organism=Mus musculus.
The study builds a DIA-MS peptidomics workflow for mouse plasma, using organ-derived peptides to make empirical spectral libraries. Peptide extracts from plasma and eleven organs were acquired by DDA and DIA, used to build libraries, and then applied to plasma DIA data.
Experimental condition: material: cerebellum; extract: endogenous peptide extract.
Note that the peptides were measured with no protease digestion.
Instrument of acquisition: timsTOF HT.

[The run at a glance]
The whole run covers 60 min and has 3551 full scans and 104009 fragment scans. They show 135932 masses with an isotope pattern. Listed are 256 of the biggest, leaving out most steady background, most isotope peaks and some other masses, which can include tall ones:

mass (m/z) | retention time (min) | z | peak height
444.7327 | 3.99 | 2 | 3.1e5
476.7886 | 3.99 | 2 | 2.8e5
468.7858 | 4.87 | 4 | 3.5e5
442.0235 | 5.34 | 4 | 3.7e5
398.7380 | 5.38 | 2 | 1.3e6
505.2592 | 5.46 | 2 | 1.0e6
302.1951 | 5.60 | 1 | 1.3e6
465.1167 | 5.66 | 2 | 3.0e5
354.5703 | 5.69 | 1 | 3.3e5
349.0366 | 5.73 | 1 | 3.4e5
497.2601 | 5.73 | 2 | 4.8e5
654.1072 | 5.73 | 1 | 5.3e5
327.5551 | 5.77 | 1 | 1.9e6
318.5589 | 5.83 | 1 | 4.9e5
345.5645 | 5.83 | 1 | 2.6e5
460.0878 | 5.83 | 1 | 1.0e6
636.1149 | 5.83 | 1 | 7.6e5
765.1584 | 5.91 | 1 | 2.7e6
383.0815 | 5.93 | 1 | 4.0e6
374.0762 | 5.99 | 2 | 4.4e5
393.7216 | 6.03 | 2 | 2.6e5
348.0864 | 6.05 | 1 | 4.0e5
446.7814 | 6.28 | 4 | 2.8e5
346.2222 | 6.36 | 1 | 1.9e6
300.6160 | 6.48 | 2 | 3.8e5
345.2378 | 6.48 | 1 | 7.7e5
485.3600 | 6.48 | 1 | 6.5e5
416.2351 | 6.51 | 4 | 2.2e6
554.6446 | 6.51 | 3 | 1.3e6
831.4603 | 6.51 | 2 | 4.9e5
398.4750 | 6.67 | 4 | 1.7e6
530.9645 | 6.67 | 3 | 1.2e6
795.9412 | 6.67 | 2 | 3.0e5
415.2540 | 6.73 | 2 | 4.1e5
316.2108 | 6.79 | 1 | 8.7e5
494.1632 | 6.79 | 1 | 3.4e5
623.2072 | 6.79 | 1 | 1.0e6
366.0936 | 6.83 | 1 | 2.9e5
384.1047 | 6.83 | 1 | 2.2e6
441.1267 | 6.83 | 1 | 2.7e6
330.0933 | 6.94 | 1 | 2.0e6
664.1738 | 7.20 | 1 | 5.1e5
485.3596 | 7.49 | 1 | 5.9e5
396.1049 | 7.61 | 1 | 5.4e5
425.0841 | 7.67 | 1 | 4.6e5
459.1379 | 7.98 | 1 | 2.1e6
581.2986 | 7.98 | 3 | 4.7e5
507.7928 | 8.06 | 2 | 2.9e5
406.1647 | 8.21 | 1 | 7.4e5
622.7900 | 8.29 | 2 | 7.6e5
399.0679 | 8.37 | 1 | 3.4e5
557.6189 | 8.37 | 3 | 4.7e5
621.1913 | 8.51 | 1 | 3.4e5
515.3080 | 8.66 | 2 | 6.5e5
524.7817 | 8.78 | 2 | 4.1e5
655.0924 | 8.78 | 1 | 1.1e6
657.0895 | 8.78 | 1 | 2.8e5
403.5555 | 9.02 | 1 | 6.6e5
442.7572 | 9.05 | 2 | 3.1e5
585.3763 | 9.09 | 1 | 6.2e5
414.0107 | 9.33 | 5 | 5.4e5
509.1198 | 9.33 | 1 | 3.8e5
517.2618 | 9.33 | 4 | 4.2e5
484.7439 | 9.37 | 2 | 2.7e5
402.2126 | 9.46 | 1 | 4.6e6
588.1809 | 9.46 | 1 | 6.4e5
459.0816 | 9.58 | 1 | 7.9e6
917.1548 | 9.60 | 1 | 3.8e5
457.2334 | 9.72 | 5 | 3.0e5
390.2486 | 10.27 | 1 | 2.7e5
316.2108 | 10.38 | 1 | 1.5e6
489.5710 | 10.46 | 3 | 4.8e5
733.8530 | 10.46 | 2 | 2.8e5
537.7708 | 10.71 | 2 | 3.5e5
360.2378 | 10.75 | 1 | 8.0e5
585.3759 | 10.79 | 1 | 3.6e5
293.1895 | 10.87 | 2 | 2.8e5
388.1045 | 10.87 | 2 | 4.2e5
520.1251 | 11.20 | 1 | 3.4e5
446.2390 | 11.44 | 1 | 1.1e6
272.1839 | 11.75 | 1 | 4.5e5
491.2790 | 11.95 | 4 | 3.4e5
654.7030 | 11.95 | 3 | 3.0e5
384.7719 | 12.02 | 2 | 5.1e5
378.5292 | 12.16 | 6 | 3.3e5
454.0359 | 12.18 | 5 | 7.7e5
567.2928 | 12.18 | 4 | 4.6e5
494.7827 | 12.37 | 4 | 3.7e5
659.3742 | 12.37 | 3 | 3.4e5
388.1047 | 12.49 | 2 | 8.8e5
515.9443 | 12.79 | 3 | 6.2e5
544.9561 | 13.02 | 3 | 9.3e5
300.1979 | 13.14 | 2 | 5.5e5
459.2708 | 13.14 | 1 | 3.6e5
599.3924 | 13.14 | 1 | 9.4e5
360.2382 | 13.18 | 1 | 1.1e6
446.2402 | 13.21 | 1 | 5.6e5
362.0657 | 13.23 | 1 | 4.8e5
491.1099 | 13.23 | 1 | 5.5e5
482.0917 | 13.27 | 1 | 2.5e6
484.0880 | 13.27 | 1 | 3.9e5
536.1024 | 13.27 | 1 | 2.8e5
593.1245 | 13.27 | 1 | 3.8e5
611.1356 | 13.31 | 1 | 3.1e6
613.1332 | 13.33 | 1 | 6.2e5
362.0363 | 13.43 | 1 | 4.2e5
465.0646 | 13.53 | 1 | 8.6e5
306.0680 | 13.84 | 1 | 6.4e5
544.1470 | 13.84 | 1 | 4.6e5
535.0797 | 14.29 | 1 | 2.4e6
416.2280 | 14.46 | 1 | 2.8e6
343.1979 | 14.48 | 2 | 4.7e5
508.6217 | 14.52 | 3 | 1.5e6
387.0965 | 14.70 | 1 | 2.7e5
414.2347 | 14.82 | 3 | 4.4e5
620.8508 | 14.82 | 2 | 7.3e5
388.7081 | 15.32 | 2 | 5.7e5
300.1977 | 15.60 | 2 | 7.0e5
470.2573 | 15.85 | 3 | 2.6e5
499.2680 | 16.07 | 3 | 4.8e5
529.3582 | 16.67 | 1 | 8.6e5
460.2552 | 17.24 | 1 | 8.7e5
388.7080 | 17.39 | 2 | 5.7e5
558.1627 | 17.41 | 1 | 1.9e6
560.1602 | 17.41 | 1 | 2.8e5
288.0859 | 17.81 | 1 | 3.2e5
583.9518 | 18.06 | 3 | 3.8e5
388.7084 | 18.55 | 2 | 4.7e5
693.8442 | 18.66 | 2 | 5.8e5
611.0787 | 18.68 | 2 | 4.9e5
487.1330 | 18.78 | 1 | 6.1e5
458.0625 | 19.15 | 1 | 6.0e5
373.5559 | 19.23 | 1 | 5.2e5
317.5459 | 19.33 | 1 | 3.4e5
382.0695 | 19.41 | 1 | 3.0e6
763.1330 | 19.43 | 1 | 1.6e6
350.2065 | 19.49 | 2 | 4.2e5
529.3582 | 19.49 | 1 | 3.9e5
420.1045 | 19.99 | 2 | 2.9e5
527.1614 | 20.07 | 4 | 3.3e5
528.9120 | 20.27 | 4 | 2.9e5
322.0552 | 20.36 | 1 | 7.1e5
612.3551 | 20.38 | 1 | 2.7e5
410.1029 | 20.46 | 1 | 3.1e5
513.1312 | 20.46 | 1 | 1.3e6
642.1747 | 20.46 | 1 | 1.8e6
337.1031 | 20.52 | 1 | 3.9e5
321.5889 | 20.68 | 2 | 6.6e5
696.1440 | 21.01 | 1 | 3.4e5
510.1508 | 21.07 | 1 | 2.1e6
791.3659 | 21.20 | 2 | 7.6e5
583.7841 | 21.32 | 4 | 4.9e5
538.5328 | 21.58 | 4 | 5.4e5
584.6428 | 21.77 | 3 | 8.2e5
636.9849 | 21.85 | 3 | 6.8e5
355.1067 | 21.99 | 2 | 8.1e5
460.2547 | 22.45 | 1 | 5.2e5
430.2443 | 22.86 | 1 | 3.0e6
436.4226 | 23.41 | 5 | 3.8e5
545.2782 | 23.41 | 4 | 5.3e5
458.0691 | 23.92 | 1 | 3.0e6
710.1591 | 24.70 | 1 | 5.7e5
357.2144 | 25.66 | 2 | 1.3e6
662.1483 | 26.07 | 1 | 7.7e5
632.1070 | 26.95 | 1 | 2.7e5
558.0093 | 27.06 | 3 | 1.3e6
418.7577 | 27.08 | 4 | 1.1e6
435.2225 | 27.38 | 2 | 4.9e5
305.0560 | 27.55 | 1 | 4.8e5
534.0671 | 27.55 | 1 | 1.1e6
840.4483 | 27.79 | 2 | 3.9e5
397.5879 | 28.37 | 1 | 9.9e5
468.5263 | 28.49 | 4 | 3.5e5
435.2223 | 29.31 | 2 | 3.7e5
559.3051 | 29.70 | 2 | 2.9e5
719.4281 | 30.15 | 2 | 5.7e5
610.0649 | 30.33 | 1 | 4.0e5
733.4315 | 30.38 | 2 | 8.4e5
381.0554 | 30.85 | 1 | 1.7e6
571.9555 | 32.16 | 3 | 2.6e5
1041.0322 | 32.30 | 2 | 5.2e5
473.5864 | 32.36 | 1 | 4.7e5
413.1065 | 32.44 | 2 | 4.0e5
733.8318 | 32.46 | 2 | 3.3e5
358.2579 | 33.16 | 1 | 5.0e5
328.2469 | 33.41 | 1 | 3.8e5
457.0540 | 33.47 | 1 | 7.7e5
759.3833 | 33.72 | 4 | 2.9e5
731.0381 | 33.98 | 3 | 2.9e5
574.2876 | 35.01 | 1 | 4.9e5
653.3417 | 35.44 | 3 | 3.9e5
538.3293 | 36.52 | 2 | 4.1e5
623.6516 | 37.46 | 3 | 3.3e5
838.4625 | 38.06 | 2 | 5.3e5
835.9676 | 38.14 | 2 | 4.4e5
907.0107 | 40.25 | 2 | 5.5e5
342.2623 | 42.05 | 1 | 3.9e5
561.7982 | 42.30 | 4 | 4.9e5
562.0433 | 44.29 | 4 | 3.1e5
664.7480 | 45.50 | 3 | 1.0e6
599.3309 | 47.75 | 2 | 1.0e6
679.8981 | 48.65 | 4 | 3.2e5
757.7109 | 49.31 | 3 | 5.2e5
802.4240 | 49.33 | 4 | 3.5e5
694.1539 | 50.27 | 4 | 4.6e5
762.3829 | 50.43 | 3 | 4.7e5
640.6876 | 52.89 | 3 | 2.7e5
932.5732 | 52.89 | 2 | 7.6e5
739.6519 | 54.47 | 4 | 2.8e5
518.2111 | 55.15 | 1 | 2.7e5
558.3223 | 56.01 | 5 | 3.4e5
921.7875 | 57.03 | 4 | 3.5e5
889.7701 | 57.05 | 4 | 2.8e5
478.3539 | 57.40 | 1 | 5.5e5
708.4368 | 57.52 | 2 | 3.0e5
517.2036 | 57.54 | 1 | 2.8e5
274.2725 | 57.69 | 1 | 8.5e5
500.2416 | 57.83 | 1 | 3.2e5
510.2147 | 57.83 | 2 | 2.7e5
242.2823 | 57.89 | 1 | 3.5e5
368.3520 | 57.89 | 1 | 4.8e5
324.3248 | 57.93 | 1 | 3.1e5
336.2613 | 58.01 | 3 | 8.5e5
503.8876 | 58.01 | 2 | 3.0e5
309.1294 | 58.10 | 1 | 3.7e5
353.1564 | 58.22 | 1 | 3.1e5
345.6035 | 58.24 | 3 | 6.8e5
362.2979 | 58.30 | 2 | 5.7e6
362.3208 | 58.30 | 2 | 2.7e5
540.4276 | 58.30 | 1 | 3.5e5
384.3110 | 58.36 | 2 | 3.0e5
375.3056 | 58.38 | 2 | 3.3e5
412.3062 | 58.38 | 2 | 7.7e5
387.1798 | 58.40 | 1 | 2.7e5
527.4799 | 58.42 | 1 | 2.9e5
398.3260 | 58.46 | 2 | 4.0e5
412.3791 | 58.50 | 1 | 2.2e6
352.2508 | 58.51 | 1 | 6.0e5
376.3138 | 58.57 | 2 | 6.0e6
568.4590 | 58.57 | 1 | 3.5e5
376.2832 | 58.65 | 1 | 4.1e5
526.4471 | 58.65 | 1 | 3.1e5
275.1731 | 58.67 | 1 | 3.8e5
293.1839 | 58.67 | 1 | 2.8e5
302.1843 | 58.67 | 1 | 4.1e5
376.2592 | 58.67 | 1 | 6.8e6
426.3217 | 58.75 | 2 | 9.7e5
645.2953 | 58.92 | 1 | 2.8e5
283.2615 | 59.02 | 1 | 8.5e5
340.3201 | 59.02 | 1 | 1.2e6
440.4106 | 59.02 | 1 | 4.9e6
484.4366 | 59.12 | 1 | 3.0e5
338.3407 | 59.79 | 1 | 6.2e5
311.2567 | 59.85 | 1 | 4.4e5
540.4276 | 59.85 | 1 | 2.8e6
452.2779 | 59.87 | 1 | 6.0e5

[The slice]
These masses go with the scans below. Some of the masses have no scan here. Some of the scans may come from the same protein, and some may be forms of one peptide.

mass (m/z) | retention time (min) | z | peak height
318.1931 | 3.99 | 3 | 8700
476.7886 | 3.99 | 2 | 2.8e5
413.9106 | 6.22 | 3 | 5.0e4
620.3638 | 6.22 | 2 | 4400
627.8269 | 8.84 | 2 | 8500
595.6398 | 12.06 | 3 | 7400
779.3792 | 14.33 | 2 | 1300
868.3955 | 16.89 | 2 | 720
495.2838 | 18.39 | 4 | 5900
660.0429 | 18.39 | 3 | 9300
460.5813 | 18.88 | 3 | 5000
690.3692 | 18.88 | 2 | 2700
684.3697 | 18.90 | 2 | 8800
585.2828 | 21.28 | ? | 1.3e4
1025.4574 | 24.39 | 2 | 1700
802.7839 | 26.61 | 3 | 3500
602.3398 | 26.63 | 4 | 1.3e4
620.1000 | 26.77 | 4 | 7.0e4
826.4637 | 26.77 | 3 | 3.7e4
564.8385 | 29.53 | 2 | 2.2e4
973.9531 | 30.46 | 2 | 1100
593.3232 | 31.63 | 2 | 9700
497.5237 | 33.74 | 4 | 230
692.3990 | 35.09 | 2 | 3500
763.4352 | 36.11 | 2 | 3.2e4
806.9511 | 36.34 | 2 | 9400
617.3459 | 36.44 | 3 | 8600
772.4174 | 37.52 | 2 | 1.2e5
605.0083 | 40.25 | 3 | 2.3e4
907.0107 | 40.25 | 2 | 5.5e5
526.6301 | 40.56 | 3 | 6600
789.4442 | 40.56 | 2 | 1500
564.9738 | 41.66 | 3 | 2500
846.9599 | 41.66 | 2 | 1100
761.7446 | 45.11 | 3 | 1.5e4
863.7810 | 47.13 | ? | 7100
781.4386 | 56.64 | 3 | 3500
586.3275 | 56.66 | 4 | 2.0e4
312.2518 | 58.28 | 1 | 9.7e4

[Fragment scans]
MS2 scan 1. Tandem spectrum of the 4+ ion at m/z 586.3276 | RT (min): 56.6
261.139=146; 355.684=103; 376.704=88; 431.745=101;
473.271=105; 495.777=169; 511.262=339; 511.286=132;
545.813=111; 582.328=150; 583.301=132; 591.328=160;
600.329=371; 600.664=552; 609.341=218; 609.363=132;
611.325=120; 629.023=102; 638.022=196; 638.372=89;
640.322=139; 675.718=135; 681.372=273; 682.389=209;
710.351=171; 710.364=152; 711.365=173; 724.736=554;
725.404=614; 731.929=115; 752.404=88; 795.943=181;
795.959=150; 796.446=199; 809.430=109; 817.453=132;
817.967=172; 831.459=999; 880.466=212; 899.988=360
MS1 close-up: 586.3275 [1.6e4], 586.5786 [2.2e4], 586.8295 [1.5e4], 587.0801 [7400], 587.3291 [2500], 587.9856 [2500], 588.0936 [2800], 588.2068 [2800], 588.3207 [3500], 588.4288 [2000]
Peak assignments:
511.286 y4
582.328 y5
682.389 y12++
731.929 y13++
795.959 y15++
831.459 y16++
724.736 y21+++
681.372 b7
752.404 b8
376.704 b8++
809.430 b9
880.466 b10
609.363 y11-H2O++
511.262 internal PRGEA
Possible peptides:
* AVPRGEAAGAVQELARALAHLLE: 90%

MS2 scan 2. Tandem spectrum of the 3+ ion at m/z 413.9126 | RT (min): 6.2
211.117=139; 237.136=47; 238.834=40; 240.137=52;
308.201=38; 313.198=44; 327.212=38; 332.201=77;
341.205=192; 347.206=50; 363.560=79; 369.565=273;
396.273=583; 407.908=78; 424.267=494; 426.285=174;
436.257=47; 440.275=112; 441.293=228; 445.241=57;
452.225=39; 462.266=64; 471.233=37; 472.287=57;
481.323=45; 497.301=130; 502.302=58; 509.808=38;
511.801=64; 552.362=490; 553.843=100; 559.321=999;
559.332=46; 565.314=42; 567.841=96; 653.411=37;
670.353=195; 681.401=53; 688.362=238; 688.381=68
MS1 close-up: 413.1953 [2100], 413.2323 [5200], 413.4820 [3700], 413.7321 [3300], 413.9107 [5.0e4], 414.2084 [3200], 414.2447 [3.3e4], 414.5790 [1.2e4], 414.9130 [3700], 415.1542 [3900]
Peak assignments:
462.266 y4
559.321 y5
688.362 y6
424.267 b4
552.362 b5
681.401 b6
341.205 b6++
567.841 b10++
445.241 y4-NH3
670.353 y6-H2O
211.117 b2-NH3
332.201 b6-H2O++
559.332 b10-NH3++
396.273 a4
653.411 a6
407.908 precursor-H2O+++
481.323 internal RPVK
Possible peptides:
* ARPVKEPRSLS: 99%

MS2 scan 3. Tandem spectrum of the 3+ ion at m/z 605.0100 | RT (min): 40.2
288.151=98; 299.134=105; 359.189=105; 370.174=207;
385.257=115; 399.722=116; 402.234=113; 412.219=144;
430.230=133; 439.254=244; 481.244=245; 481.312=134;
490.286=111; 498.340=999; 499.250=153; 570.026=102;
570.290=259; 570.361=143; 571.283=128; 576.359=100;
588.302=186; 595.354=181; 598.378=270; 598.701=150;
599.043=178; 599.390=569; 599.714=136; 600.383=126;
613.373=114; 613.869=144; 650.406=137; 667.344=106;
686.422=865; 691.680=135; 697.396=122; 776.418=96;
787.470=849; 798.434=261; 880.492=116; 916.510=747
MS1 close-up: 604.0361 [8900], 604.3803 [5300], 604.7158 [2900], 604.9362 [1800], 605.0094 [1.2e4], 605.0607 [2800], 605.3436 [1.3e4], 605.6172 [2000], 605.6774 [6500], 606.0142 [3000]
Peak assignments:
498.340 y4
599.390 y5
686.422 y6
787.470 y7
916.510 y8
613.373 y11++
288.151 b3
359.189 b4
430.230 b5
588.302 b7
798.434 b9
481.312 y4-NH3
412.219 b5-H2O
499.250 b6-H2O
570.290 b7-H2O
667.344 b8-H2O
402.234 a5
439.254 internal PLVE
613.869 y11++ iso1
Possible peptides:
* SLSAASAPLVETSTPLRL: 99%

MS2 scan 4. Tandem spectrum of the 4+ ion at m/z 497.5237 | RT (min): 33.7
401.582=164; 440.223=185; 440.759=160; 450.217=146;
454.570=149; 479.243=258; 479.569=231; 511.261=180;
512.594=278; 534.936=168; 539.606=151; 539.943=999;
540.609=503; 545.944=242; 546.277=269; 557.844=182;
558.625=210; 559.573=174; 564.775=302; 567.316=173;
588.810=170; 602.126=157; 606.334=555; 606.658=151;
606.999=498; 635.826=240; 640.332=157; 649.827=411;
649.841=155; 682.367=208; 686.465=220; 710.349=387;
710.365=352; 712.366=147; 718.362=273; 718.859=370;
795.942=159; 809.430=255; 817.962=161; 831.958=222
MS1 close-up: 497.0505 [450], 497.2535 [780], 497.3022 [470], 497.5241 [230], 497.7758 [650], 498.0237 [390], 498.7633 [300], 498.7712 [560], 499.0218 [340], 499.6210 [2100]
Peak assignments:
440.759 y8++
606.334 y18+++
809.430 b9
Possible peptides:
* AVPRGEAAGAVQELARALAH: 60%
* something else: 40%

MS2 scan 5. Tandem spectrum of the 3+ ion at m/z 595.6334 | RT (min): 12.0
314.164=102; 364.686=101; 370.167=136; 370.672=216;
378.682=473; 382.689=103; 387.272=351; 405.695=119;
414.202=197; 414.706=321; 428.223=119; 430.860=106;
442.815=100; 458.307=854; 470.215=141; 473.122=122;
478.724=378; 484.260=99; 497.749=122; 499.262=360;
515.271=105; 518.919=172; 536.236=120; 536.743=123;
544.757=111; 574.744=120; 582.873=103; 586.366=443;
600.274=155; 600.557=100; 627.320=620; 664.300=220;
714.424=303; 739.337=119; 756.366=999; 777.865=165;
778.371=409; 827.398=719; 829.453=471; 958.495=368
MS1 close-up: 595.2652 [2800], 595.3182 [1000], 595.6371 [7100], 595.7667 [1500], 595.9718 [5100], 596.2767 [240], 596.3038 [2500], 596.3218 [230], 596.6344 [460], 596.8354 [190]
Peak assignments:
387.272 y3
458.307 y4
586.366 y5
714.424 y6
829.453 y7
958.495 y8
515.271 y9++
428.223 b4
499.262 b5
627.320 b6
314.164 b6++
756.366 b7
378.682 b7++
827.398 b8
414.202 b8++
478.724 b9++
536.236 b10++
600.274 b11++
664.300 b12++
777.865 b14++
739.337 b7-NH3
370.167 b7-NH3++
405.695 b8-NH3++
470.215 b9-NH3++
484.260 internal QQAR
536.743 b10++ iso1
Possible peptides:
* ARAEAQEAEDQQARVL: 99%

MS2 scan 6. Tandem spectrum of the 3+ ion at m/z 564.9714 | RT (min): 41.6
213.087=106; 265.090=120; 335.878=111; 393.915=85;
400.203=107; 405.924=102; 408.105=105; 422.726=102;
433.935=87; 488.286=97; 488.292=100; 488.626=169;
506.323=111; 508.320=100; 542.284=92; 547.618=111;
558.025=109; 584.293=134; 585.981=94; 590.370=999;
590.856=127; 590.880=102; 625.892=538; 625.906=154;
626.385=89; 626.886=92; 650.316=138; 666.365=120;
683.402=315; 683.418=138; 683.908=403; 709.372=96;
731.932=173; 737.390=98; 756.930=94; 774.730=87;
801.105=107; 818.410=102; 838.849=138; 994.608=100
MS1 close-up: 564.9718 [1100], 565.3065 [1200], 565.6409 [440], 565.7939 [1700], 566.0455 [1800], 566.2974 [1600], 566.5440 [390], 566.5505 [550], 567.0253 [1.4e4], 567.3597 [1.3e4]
Peak assignments:
506.323 y9++
590.370 y11++
625.892 y12++
683.402 y13++
731.932 y14++
488.286 y14+++
994.608 y9-NH3
683.908 y13++ iso1
Possible peptides:
* DDPDAPAAQLARALLR: 90%

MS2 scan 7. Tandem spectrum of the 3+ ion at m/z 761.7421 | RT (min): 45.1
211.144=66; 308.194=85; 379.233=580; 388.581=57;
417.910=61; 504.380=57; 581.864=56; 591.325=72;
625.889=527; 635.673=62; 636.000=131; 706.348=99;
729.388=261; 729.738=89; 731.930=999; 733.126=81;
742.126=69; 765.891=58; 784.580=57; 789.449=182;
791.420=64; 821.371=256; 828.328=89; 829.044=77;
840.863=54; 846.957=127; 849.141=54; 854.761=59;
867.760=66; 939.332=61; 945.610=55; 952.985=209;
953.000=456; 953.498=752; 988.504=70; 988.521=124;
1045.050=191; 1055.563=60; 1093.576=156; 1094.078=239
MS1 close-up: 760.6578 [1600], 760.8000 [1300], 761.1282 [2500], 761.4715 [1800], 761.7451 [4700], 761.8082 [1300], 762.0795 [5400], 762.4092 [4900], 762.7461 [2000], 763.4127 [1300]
Peak assignments:
625.889 y12++
731.930 y14++
789.449 y15++
846.957 y16++
953.000 y18++
988.521 y19++
1045.050 y20++
1093.576 y21++
729.388 y21+++
308.194 b3
379.233 b4
591.325 b6
706.348 b7
821.371 b8
581.864 y11-NH3++
211.144 internal PL
953.498 y18++ iso1
1094.078 y21++ iso1
Possible peptides:
* PPLAPDDDPDAPAAQLARALLR: 90%

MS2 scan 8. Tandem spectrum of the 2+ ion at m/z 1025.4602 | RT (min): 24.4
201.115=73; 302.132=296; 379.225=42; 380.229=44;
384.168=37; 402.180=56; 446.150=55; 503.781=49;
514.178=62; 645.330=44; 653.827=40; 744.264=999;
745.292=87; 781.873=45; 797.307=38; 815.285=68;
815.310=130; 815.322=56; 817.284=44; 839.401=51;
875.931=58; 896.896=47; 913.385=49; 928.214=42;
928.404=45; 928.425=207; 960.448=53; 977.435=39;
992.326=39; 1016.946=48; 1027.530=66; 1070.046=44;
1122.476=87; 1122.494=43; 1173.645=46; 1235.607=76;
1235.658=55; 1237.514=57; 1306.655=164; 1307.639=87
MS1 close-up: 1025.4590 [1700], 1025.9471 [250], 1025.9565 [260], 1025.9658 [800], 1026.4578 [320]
Peak assignments:
302.132 y3
744.264 y7
815.310 y8
928.404 y9
1122.494 y11
1237.514 y12
896.896 y18++
402.180 b4
928.425 b9
1235.607 b12
1306.655 b13
653.827 b13++
514.178 y5-H2O
797.307 y8-H2O
384.168 b4-H2O
645.330 b13-NH3++
1016.946 precursor-NH3++
Possible peptides:
* AWGSPRASDPPLAPDDDPDA: 90%

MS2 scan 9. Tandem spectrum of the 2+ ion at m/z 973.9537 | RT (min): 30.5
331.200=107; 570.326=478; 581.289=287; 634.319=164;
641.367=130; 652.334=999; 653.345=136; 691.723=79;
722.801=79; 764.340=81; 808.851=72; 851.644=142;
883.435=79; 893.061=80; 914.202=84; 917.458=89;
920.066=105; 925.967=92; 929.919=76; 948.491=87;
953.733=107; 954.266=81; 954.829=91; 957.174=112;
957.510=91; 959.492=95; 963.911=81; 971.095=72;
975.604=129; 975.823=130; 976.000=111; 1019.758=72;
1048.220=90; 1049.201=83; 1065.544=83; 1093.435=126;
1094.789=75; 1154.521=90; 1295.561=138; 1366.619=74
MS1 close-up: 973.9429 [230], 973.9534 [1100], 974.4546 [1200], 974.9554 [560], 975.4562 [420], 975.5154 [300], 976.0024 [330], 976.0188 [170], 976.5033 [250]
Peak assignments:
331.200 y3
570.326 y6
641.367 y7
1366.619 y14
581.289 b6
652.334 b7
634.319 b7-H2O
Possible peptides:
* ASDPPLAPDDDPDAPAAQLA: 90%

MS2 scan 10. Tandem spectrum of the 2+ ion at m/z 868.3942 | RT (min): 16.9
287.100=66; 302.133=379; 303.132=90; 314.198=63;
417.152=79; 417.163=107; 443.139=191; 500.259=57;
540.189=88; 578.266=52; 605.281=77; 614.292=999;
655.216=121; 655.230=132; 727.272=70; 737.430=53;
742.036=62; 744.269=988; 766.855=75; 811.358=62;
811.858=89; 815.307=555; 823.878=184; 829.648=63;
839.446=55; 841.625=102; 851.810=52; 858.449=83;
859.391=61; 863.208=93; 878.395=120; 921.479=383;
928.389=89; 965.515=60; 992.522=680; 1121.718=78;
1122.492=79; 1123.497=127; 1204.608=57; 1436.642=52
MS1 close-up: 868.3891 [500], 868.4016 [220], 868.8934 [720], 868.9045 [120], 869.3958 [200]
Against scan 8, this peptide measures about 314.13 Da lighter. Recurring here: that scan's y3, y7, y8, y9 and y11. Moved by the same mass: scan 8's b9 to 614.292 (b6 here), b12 to 921.479 (b9 here), b13 to 992.522 (b10 here).
Peak assignments:
302.133 y3
417.163 y4
744.269 y7
815.307 y8
928.389 y9
1122.492 y11
614.292 b6
921.479 b9
992.522 b10
1204.608 b12
823.878 b16++
859.391 precursor-H2O++
443.139 internal PDDD
Possible peptides:
* SPRASDPPLAPDDDPDA: 99%

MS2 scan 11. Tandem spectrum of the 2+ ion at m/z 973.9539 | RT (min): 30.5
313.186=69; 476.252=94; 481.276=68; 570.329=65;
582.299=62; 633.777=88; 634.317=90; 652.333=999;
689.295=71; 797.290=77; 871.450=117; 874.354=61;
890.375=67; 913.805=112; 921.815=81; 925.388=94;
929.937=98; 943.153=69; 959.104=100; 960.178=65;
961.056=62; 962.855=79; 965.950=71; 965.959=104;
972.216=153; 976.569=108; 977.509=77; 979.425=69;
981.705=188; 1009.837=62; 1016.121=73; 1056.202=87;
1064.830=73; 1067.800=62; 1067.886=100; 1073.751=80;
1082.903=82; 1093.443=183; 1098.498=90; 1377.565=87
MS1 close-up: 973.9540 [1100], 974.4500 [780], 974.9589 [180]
Peak assignments:
570.329 y6
652.333 b7
979.425 b10
1377.565 b14
313.186 y3-H2O
634.317 b7-H2O
481.276 internal PAAQL
Possible peptides:
* ASDPPLAPDDDPDAPAAQLA: 60%
* something else: 40%

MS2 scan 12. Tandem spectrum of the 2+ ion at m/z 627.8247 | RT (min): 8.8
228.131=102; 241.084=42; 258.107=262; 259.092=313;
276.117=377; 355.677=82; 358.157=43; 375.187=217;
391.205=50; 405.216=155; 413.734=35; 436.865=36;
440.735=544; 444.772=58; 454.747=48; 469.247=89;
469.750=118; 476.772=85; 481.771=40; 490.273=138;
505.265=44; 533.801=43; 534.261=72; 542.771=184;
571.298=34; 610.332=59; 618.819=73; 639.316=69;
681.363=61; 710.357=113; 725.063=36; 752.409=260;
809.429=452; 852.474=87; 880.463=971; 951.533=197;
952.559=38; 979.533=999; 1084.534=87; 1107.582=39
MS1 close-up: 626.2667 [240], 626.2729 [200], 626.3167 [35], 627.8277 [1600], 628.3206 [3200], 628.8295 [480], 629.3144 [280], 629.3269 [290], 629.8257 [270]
Compared with scan 1, this peptide measures about 1087.65 Da lighter. Recurring here: that scan's b7, b8, b9 and b10.
Peak assignments:
276.117 y2
375.187 y3
1084.534 y11
542.771 y11++
610.332 b6
681.363 b7
752.409 b8
809.429 b9
405.216 b9++
880.463 b10
440.735 b10++
979.533 b11
490.273 b11++
1107.582 b12
258.107 y2-H2O
259.092 y2-NH3
358.157 y3-NH3
534.261 y11-NH3++
951.533 a11
618.819 precursor-H2O++
Possible peptides:
* AVPRGEAAGAVQE: 99%

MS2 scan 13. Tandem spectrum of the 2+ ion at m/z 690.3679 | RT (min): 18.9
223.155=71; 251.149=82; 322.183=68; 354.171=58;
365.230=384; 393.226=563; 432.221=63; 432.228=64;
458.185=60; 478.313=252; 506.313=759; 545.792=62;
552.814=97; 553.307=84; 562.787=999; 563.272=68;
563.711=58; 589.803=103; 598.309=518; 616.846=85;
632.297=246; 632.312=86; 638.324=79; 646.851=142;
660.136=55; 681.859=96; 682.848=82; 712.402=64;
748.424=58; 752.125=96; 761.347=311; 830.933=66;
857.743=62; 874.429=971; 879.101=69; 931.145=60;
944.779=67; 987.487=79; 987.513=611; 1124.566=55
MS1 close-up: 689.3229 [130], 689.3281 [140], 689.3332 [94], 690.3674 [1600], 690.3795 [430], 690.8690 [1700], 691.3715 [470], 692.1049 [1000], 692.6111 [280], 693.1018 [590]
Peak assignments:
432.221 y3
632.297 y5
761.347 y6
874.429 y7
987.513 y8
1124.566 y9
562.787 y9++
598.309 y10++
393.226 b4
506.313 b5
748.424 b7
552.814 b10++
616.846 b11++
589.803 y10-NH3++
365.230 a4
478.313 a5
681.859 precursor-NH3++
223.155 internal HL-CO
251.149 internal HL
Possible peptides:
* ALAHLLEAERQE: 99%

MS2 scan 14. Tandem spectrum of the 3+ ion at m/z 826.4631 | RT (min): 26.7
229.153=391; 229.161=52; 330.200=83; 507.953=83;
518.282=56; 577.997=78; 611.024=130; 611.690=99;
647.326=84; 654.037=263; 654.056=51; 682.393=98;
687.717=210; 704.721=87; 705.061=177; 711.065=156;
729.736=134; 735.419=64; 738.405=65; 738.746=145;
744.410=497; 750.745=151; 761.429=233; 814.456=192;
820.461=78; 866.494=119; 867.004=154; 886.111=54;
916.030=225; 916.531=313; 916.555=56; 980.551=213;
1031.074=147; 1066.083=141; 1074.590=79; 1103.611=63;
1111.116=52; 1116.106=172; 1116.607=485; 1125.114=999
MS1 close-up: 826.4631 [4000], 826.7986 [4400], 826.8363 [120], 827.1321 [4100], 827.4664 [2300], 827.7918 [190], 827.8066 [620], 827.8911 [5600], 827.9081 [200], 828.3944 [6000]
Peak assignments:
229.153 y2
330.200 y3
518.282 y5
647.326 y6
750.745 y22+++
682.393 b13++
761.429 b15++
866.494 b17++
916.030 b18++
980.551 b19++
1031.074 b20++
1074.590 b21++
1125.114 b22++
916.555 b8-H2O
1066.083 b21-NH3++
1116.106 b22-H2O++
1116.607 b22-NH3++
820.461 precursor-H2O+++
916.531 b18++ iso1
Possible peptides:
* ARPVKEPRSLSAASAPLVETSTPL: 90%

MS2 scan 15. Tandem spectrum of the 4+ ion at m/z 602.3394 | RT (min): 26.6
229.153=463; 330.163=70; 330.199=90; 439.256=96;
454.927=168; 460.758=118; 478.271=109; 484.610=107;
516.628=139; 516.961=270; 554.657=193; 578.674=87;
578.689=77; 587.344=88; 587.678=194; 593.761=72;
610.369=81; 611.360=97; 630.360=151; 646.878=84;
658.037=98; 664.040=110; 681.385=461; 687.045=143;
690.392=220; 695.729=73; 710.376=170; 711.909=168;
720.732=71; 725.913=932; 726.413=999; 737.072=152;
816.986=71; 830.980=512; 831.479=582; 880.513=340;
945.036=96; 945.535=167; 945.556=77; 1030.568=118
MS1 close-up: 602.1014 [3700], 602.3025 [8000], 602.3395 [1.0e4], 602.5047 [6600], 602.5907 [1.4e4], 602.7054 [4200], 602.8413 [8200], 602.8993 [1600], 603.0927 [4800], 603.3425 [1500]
Compared with scan 14, the neutral mass is about 71.04 Da lighter. Shared peaks include scan 14's y2 and y3. Moved by the same mass, divided by the ion's charge: that scan's b13++ to 646.878 (b12++ here), b15++ to 725.913 (b14++ here), b17++ to 830.980 (b16++ here), b18++ to 880.513 (b17++ here), b19++ to 945.036 (b18++ here).
Peak assignments:
229.153 y2
330.199 y3
610.369 b5
611.360 b11++
646.878 b12++
690.392 b13++
725.913 b14++
516.628 b15+++
830.980 b16++
880.513 b17++
587.344 b17+++
945.036 b18++
630.360 b18+++
664.040 b19+++
681.385 b13-H2O++
1030.568 b20-NH3++
439.256 internal PLVE
726.413 b14++ iso1
831.479 b16++ iso1
945.535 b18++ iso1
Possible peptides:
* RPVKEPRSLSAASAPLVETSTPL: 99%

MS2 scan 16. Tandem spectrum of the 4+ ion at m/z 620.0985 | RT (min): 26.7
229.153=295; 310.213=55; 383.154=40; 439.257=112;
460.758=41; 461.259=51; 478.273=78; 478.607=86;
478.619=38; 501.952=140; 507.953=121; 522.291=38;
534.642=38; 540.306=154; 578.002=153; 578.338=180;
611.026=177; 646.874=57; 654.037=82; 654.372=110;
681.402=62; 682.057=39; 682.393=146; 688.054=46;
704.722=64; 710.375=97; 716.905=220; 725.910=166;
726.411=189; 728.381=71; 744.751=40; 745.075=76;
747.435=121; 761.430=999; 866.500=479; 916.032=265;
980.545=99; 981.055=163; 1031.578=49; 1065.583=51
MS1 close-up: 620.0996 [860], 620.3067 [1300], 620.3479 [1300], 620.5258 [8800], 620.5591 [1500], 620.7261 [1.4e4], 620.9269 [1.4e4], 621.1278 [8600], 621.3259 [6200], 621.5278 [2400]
The same neutral mass as scan 14, in a different charge state and at about the same time. The peaks in common include scan 14's b13++, b15++, b17++, b18++, b19++ and y2.
Peak assignments:
229.153 y2
681.402 b6
646.874 b12++
682.393 b13++
725.910 b14++
761.430 b15++
507.953 b15+++
540.306 b16+++
866.500 b17++
578.002 b17+++
916.032 b18++
611.026 b18+++
980.545 b19++
654.037 b19+++
728.381 y7-H2O
716.905 b14-H2O++
1065.583 b21-H2O++
310.213 internal PLV
439.257 internal PLVE
578.338 b17+++ iso1
654.372 b19+++ iso1
726.411 b14++ iso1
981.055 b19++ iso1
Possible peptides:
* ARPVKEPRSLSAASAPLVETSTPL: 90%

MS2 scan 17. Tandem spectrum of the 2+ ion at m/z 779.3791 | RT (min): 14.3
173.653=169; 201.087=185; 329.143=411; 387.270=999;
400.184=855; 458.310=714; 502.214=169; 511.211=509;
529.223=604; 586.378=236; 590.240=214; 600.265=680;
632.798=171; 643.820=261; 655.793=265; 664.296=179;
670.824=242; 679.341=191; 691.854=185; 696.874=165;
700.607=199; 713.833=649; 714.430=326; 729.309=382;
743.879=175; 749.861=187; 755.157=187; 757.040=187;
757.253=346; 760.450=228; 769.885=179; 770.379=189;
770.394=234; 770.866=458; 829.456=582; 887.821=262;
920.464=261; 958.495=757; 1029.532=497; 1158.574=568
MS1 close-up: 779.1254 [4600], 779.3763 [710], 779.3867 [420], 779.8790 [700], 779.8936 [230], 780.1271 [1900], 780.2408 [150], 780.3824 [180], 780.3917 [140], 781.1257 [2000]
Relative to scan 5, the neutral mass is about 227.13 Da lighter. The peaks in common include scan 5's y3, y4, y6, y7 and y8. Shifted by that mass, divided by the ion's charge: scan 5's b4 to 201.087 (b2 here), b6 to 400.184 (b4 here), b7 to 529.223 (b5 here), b8 to 600.265 (b6 here), b14++ to 664.296 (b12++ here).
Peak assignments:
387.270 y3
458.310 y4
714.430 y6
829.456 y7
958.495 y8
1029.532 y9
1158.574 y10
643.820 y11++
679.341 y12++
201.087 b2
400.184 b4
529.223 b5
600.265 b6
729.309 b7
664.296 b12++
713.833 b13++
670.824 y12-NH3++
511.211 b5-H2O
655.793 b12-NH3++
770.379 precursor-H2O++
770.866 precursor-NH3++
329.143 internal EAQ
Possible peptides:
* AEAQEAEDQQARVL: 99%

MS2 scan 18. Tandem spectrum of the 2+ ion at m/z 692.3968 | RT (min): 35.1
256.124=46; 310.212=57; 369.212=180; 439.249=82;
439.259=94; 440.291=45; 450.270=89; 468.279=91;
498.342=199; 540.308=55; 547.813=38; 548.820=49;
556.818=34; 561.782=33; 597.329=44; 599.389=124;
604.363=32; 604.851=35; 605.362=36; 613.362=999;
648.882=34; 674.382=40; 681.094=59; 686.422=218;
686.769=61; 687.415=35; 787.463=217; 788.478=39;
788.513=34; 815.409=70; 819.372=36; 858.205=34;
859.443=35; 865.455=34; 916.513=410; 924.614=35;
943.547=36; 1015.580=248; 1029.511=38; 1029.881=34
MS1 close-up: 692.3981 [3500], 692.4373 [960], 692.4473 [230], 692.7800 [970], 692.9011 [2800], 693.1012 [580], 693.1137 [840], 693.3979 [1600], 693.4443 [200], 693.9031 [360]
Compared with scan 3, the neutral mass is about 429.23 Da lighter. Recurring here: that scan's y4, y5, y6, y7, y8 and y11++. Shifted by that mass: that scan's b9 to 369.212 (b4 here).
Peak assignments:
498.342 y4
599.389 y5
686.422 y6
787.463 y7
916.513 y8
1015.580 y9
613.362 y11++
648.882 y12++
369.212 b4
468.279 b5
597.329 b6
604.363 y11-H2O++
604.851 y11-NH3++
450.270 b5-H2O
440.291 a5
310.212 internal PLV
439.259 internal PLVE
540.308 internal PLVET
Possible peptides:
* SAPLVETSTPLRL: 99%

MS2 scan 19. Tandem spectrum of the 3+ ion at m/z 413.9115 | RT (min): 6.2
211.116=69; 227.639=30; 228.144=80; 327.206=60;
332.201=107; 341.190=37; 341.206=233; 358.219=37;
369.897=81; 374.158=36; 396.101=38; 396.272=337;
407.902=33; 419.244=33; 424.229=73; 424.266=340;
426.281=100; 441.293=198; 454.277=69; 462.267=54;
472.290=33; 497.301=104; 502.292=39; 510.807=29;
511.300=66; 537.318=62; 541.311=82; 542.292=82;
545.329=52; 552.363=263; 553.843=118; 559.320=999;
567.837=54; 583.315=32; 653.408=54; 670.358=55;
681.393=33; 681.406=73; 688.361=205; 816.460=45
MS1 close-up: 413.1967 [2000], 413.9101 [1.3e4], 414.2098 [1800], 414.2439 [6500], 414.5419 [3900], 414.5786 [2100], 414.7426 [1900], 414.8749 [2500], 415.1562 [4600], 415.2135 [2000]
The same precursor as scan 2 and at about the same time. The peaks in common include scan 2's b4, b5, b6, b6++, b10++, y4, y5 and y6.
Peak assignments:
462.267 y4
559.320 y5
688.361 y6
816.460 y7
228.144 b2
424.266 b4
552.363 b5
681.406 b6
341.206 b6++
511.300 b9++
567.837 b10++
541.311 y5-H2O
542.292 y5-NH3
670.358 y6-H2O
211.116 b2-NH3
332.201 b6-H2O++
502.292 b9-H2O++
396.272 a4
653.408 a6
407.902 precursor-H2O+++
454.277 internal PRSL
Possible peptides:
* ARPVKEPRSLS: 99%

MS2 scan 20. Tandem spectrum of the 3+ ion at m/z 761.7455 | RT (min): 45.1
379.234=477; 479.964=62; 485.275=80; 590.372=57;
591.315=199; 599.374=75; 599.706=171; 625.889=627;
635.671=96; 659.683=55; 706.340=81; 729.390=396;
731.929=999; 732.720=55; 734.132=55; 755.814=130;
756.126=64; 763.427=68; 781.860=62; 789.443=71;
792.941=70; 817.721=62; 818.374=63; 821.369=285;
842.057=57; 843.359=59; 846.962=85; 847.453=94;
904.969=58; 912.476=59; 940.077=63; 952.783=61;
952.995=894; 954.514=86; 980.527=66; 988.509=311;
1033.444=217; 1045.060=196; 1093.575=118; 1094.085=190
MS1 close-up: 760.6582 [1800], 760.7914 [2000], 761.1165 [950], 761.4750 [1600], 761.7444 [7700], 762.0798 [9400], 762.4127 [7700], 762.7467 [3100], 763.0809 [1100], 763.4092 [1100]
Same precursor as scan 7 and at about the same time. Recurring here: that scan's y14++, y15++, y16++, y18++, y19++, y20++, y21++ and y21+++.
Peak assignments:
590.372 y11++
625.889 y12++
731.929 y14++
789.443 y15++
846.962 y16++
952.995 y18++
988.509 y19++
1045.060 y20++
1093.575 y21++
729.390 y21+++
379.234 b4
591.315 b6
706.340 b7
821.369 b8
1033.444 b10
1094.085 y21++ iso1
Possible peptides:
* PPLAPDDDPDAPAAQLARALLR: 90%

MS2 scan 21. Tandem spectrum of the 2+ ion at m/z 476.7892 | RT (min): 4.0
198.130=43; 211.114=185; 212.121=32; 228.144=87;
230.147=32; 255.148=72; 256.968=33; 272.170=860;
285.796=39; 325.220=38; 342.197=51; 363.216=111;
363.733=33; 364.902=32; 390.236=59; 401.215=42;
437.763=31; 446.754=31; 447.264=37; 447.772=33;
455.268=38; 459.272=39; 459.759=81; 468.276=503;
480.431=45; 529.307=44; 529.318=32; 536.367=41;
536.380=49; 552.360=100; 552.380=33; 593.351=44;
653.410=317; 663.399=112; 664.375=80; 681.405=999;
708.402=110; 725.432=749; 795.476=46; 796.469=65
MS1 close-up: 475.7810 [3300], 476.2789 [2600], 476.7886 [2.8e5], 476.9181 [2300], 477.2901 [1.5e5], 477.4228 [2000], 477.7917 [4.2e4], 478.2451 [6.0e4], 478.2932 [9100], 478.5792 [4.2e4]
Relative to scan 19, this peptide measures about 287.15 Da lighter. The peaks in common include scan 19's b2, b5 and b6. Moved by the same mass: that scan's y5 to 272.170 (y2 here), y6 to 401.215 (y3 here), y7 to 529.307 (y4 here).
Peak assignments:
272.170 y2
401.215 y3
529.307 y4
725.432 y6
363.216 y6++
228.144 b2
552.360 b5
681.405 b6
255.148 y2-NH3
708.402 y6-NH3
663.399 b6-H2O
664.375 b6-NH3
653.410 a6
468.276 precursor-NH3++
325.220 internal PVK
Possible peptides:
* ARPVKEPR: 95%

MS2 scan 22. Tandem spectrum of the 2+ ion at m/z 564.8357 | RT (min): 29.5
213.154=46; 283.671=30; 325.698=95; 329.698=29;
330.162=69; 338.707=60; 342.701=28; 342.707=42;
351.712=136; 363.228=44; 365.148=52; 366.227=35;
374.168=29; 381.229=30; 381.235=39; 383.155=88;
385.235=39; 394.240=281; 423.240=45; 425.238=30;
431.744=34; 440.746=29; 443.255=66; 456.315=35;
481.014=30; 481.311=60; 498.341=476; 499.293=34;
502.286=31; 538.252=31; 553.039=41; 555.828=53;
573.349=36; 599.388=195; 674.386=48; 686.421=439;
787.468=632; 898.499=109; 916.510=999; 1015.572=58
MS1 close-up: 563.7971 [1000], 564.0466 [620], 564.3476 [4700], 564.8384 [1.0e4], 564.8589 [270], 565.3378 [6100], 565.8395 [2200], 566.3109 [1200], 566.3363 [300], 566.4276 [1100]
Compared with scan 18, the neutral mass is about 255.12 Da lighter. Recurring here: that scan's y4, y5, y6, y7, y8 and y9.
Peak assignments:
498.341 y4
599.388 y5
686.421 y6
787.468 y7
394.240 y7++
916.510 y8
1015.572 y9
443.255 b4
499.293 b9++
481.311 y4-NH3
385.235 y7-H2O++
898.499 y8-H2O
425.238 b4-H2O
555.828 precursor-H2O++
Possible peptides:
* LVETSTPLRL: 99%

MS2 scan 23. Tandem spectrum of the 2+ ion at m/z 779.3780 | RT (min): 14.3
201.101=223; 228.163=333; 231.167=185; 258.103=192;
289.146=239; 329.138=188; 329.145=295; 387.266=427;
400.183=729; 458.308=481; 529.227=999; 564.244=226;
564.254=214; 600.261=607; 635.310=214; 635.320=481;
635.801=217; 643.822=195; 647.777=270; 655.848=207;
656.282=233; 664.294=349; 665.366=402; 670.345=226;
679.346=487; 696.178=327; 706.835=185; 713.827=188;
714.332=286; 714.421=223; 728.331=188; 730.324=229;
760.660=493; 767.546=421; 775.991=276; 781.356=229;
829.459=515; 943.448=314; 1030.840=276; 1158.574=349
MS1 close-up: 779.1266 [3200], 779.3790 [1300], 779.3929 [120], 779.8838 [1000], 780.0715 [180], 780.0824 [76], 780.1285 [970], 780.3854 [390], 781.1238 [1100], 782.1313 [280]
Same precursor as scan 17 and at about the same time. Shared peaks include that scan's b13++, y3, y4, y6, y7, y10, y11++ and y12++.
Peak assignments:
231.167 y2
387.266 y3
458.308 y4
714.421 y6
829.459 y7
1158.574 y10
643.822 y11++
679.346 y12++
400.183 b4
529.227 b5
600.261 b6
664.294 b12++
713.827 b13++
635.310 y11-NH3++
670.345 y12-H2O++
329.145 internal EAQ
714.332 b13++ iso1
Possible peptides:
* AEAQEAEDQQARVL: 99%

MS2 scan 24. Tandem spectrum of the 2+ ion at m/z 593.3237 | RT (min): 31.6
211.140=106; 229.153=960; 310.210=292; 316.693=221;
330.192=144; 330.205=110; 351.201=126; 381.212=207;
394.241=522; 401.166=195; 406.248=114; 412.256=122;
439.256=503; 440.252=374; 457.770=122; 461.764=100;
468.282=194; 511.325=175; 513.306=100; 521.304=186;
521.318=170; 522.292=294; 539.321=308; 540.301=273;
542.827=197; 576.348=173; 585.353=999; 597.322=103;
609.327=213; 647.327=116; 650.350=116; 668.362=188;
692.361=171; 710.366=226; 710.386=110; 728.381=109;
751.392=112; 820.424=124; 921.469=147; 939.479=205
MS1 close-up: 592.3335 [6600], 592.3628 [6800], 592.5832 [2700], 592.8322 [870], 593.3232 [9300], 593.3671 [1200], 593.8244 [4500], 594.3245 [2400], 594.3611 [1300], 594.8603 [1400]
Compared with scan 14, the neutral mass is about 1291.73 Da lighter. The peaks in common include that scan's y2, y3 and y6.
Peak assignments:
229.153 y2
330.205 y3
647.327 y6
440.252 b5
539.321 b6
668.362 b7
728.381 y7-H2O
521.304 b6-H2O
650.350 b7-H2O
939.479 b10-H2O
412.256 a5
511.325 a6
439.256 internal PLVE
540.301 internal PLVET
Possible peptides:
* ASAPLVETSTPL: 90%

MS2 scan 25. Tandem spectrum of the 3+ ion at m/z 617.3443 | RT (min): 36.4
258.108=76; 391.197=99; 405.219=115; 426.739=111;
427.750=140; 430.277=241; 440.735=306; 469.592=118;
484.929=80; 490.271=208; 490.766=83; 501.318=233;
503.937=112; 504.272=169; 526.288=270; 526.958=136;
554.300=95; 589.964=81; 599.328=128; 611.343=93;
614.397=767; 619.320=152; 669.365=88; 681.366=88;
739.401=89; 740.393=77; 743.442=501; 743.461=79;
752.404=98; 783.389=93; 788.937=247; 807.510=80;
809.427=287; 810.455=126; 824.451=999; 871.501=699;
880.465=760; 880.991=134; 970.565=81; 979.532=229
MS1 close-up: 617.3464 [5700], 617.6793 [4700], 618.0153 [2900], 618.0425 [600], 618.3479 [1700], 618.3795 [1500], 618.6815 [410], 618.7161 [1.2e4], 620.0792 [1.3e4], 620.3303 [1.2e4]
Against scan 1, this peptide measures about 492.27 Da lighter. The peaks in common include that scan's b7, b8, b9 and b10.
Peak assignments:
430.277 y4
501.318 y5
614.397 y6
743.442 y7
871.501 y8
970.565 y9
681.366 b7
752.404 b8
809.427 b9
405.219 b9++
880.465 b10
440.735 b10++
979.532 b11
490.271 b11++
554.300 b12++
788.937 b16++
824.451 b17++
880.991 b18++
611.343 precursor-H2O+++
258.108 internal QE
Possible peptides:
* AVPRGEAAGAVQELARALA: 99%

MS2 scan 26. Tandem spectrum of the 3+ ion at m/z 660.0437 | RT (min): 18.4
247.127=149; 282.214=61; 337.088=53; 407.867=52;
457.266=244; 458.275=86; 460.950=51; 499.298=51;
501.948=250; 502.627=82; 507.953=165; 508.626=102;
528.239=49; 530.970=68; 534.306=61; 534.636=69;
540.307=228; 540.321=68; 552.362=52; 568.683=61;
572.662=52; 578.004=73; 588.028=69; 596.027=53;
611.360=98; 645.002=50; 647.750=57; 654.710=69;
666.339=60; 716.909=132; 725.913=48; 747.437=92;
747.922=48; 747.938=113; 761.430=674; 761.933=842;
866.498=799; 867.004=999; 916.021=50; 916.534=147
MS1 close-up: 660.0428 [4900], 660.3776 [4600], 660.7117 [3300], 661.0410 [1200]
Relative to scan 16, this peptide measures about 499.26 Da lighter. The peaks in common include that scan's b14++, b15++, b17++ and b18++.
Peak assignments:
247.127 y2
457.266 y4
552.362 b5
611.360 b11++
725.913 b14++
761.430 b15++
866.498 b17++
916.021 b18++
716.909 b14-H2O++
761.933 b15++ iso1
867.004 b17++ iso1
Possible peptides:
* ARPVKEPRSLSAASAPLVE: 90%

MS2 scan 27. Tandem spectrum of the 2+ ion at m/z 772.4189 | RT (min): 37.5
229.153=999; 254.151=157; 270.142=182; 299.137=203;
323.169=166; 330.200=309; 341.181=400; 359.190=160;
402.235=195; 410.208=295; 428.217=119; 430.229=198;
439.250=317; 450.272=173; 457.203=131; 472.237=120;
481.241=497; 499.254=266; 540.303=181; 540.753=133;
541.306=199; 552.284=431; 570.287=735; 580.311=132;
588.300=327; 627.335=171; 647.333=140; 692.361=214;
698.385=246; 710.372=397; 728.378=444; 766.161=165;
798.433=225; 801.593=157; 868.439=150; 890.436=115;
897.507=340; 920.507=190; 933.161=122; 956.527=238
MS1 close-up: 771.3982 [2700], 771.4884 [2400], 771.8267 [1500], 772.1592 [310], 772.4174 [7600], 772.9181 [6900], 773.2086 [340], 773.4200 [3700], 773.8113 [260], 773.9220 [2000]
Relative to scan 3, this peptide measures about 269.18 Da lighter. Shared peaks include that scan's b4, b5, b7 and b9. Shifted by that mass: that scan's y4 to 229.153 (y2 here), y5 to 330.200 (y3 here), y8 to 647.333 (y6 here).
Peak assignments:
229.153 y2
330.200 y3
647.333 y6
956.527 y9
359.190 b4
430.229 b5
588.300 b7
798.433 b9
897.507 b10
728.378 y7-H2O
270.142 b3-H2O
341.181 b4-H2O
499.254 b6-H2O
570.287 b7-H2O
402.235 a5
540.303 internal PLVET
627.335 internal PLVETS
Possible peptides:
* SLSAASAPLVETSTPL: 90%

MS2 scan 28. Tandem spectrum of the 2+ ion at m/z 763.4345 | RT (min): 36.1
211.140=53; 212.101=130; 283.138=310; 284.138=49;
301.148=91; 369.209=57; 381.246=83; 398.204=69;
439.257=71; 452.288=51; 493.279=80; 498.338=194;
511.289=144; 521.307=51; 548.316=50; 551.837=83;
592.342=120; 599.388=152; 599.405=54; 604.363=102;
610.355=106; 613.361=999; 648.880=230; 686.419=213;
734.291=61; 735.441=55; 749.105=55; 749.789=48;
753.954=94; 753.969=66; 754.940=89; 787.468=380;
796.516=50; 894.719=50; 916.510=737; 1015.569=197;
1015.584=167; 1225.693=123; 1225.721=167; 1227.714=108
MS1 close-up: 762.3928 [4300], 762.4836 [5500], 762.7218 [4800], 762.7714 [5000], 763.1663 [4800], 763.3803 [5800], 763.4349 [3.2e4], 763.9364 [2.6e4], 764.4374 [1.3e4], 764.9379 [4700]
Against scan 18, this peptide measures about 142.08 Da heavier. Shared peaks include scan 18's y4, y5, y6, y7, y8, y9, y11++ and y12++. Moved by the same mass: that scan's b4 to 511.289 (b6 here), b5 to 610.355 (b7 here).
Peak assignments:
498.338 y4
599.388 y5
686.419 y6
787.468 y7
916.510 y8
1015.584 y9
1225.721 y11
613.361 y11++
648.880 y12++
301.148 b4
398.204 b5
511.289 b6
610.355 b7
212.101 b3-H2O
283.138 b4-H2O
493.279 b6-H2O
592.342 b7-H2O
439.257 internal PLVE
Possible peptides:
* AASAPLVETSTPLRL: 99%

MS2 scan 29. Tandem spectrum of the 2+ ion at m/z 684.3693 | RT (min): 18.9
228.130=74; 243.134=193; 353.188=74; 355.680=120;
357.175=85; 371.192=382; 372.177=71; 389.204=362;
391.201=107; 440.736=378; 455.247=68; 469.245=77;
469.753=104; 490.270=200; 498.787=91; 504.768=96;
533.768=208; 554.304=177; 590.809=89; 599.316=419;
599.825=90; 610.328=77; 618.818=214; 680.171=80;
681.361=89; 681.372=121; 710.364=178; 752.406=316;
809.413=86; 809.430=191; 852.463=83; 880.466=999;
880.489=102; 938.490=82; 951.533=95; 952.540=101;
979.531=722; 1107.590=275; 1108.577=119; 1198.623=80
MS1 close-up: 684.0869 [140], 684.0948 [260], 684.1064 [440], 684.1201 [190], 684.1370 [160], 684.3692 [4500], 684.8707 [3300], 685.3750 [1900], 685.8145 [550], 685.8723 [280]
Against scan 12, the neutral mass is about 113.09 Da heavier. Shared peaks include scan 12's b7, b8, b9, b10, b10++, b11, b11++ and b12. Moved by the same mass, divided by the ion's charge: scan 12's y2 to 389.204 (y3 here), y11++ to 599.316 (y12++ here).
Peak assignments:
389.204 y3
599.316 y12++
610.328 b6
681.372 b7
752.406 b8
809.430 b9
880.466 b10
440.736 b10++
979.531 b11
490.270 b11++
1107.590 b12
554.304 b12++
618.818 b13++
243.134 y2-H2O
371.192 y3-H2O
372.177 y3-NH3
590.809 y12-NH3++
951.533 a11
357.175 internal VQE
952.540 a11 iso1
Possible peptides:
* AVPRGEAAGAVQEL: 99%

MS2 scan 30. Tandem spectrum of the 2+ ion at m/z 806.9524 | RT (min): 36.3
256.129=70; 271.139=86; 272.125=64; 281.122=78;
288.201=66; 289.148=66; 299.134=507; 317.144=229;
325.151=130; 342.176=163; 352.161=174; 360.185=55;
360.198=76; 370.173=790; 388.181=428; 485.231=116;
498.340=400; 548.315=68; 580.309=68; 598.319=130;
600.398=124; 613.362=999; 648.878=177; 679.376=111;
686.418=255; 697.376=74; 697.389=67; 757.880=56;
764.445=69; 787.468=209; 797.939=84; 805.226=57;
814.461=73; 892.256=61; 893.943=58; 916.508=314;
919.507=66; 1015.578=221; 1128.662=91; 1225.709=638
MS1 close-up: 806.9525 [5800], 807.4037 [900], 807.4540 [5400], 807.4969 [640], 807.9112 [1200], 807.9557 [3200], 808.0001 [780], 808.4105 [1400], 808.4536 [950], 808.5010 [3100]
Relative to scan 28, this peptide measures about 87.04 Da heavier. Shared peaks include that scan's y4, y6, y7, y8, y9, y11, y11++ and y12++. Moved by the same mass: that scan's b4 to 388.181 (b5 here), b5 to 485.231 (b6 here), b6 to 598.319 (b7 here), b7 to 697.389 (b8 here).
Peak assignments:
288.201 y2
498.340 y4
686.418 y6
787.468 y7
916.508 y8
1015.578 y9
1128.662 y10
1225.709 y11
613.362 y11++
648.878 y12++
317.144 b4
388.181 b5
485.231 b6
598.319 b7
697.389 b8
299.134 b4-H2O
370.173 b5-H2O
580.309 b7-H2O
679.376 b8-H2O
289.148 a4
360.185 a5
797.939 precursor-H2O++
256.129 internal SAP
Possible peptides:
* SAASAPLVETSTPLRL: 99%

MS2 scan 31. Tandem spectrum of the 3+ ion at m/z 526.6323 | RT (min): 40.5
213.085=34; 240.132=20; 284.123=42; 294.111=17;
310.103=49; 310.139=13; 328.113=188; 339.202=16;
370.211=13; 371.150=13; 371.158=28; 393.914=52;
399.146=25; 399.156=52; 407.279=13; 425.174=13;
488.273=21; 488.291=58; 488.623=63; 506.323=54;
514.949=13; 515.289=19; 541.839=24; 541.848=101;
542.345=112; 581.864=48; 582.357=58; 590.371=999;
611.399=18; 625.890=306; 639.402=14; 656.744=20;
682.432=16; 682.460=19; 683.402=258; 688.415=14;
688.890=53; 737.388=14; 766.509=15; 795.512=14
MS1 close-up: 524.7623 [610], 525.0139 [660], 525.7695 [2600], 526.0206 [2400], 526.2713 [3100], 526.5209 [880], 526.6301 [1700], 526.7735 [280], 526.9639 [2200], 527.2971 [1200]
Against scan 6, this peptide measures about 115.02 Da lighter. Shared peaks include that scan's y9++, y11++, y12++ and y13++.
Peak assignments:
506.323 y9++
541.839 y10++
590.371 y11++
625.890 y12++
683.402 y13++
213.085 b2
328.113 b3
399.146 b4
611.399 y5-NH3
682.432 y6-NH3
795.512 y7-NH3
581.864 y11-NH3++
310.103 b3-H2O
240.132 internal APA
284.123 internal PDA
Possible peptides:
* DPDAPAAQLARALLR: 90%

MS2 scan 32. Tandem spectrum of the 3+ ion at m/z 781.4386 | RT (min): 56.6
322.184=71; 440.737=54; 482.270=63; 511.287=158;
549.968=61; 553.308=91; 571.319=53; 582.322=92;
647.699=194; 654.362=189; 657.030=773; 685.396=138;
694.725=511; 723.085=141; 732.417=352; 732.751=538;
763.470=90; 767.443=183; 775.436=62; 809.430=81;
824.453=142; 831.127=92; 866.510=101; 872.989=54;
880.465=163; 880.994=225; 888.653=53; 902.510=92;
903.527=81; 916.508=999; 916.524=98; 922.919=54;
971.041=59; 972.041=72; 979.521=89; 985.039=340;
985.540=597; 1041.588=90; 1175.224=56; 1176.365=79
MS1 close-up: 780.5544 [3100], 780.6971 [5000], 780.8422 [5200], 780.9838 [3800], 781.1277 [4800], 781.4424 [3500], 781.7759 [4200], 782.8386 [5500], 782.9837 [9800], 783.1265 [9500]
Same neutral mass as scan 1, in a different charge state and at about the same time. Recurring here: that scan's b9, b10, y4 and y5.
Peak assignments:
511.287 y4
582.322 y5
767.443 y14++
809.430 b9
880.465 b10
440.737 b10++
979.521 b11
824.453 b17++
880.994 b18++
916.508 b19++
985.039 b20++
1041.588 b21++
775.436 precursor-H2O+++
985.540 b20++ iso1
Possible peptides:
* AVPRGEAAGAVQELARALAHLLE: 90%

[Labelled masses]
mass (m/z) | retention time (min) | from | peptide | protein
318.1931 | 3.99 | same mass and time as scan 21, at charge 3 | ARPVKEPR | Pcsk1n
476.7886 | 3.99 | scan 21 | ARPVKEPR | Pcsk1n
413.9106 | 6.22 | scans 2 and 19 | ARPVKEPRSLS | Pcsk1n
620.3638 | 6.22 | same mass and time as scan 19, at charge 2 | ARPVKEPRSLS | Pcsk1n
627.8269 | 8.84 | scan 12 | AVPRGEAAGAVQE | Pcsk1n
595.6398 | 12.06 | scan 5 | ARAEAQEAEDQQARVL | Pcsk1n
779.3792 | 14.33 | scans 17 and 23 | AEAQEAEDQQARVL | Pcsk1n
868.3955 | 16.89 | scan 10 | SPRASDPPLAPDDDPDA | Pcsk1n
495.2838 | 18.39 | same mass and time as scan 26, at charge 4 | ARPVKEPRSLSAASAPLVE | Pcsk1n
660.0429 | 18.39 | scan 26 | ARPVKEPRSLSAASAPLVE | Pcsk1n
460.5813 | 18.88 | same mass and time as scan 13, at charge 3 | ALAHLLEAERQE | Pcsk1n
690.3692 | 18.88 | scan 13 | ALAHLLEAERQE | Pcsk1n
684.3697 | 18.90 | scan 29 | AVPRGEAAGAVQEL | Pcsk1n
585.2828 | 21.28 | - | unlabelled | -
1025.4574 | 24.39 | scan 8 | AWGSPRASDPPLAPDDDPDA | Pcsk1n
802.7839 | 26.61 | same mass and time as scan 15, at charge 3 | RPVKEPRSLSAASAPLVETSTPL | Pcsk1n
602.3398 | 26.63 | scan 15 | RPVKEPRSLSAASAPLVETSTPL | Pcsk1n
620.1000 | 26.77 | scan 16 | ARPVKEPRSLSAASAPLVETSTPL | Pcsk1n
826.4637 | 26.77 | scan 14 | ARPVKEPRSLSAASAPLVETSTPL | Pcsk1n
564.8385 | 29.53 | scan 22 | LVETSTPLRL | Pcsk1n
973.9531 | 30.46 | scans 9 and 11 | ASDPPLAPDDDPDAPAAQLA | Pcsk1n
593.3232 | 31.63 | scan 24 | ASAPLVETSTPL | Pcsk1n
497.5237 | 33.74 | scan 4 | AVPRGEAAGAVQELARALAH (uncertain) | Pcsk1n, if the peptide is right
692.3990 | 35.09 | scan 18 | SAPLVETSTPLRL | Pcsk1n
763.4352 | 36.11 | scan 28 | AASAPLVETSTPLRL | Pcsk1n
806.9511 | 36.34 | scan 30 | SAASAPLVETSTPLRL | Pcsk1n
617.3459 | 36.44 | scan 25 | AVPRGEAAGAVQELARALA | Pcsk1n
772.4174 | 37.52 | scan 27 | SLSAASAPLVETSTPL | Pcsk1n
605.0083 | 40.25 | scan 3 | SLSAASAPLVETSTPLRL | Pcsk1n
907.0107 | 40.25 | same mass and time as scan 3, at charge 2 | SLSAASAPLVETSTPLRL | Pcsk1n
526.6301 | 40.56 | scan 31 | DPDAPAAQLARALLR | Pcsk1n
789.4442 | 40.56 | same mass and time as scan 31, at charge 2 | DPDAPAAQLARALLR | Pcsk1n
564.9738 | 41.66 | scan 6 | DDPDAPAAQLARALLR | Pcsk1n
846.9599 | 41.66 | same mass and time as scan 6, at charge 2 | DDPDAPAAQLARALLR | Pcsk1n
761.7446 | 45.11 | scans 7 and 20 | PPLAPDDDPDAPAAQLARALLR | Pcsk1n
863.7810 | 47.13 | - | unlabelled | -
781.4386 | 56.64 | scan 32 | AVPRGEAAGAVQELARALAHLLE | Pcsk1n
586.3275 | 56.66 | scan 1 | AVPRGEAAGAVQELARALAHLLE | Pcsk1n
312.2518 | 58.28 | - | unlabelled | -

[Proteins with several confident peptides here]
- Scans 1, 2, 3, 5, 6, 7, 8, 9, 10, 12, 13, 14, 15, 16, 17, 18, 19, 20, 21, 22, 23, 24, 25, 26, 27, 28, 29, 30, 31 and 32: 25 peptides of ProSAAS (Pcsk1n, Q9QXV0). These scans cover residues 34-59, 62-89, 91-106 and 112-142 of its 258 residues. Scans 4 and 11 may belong here too.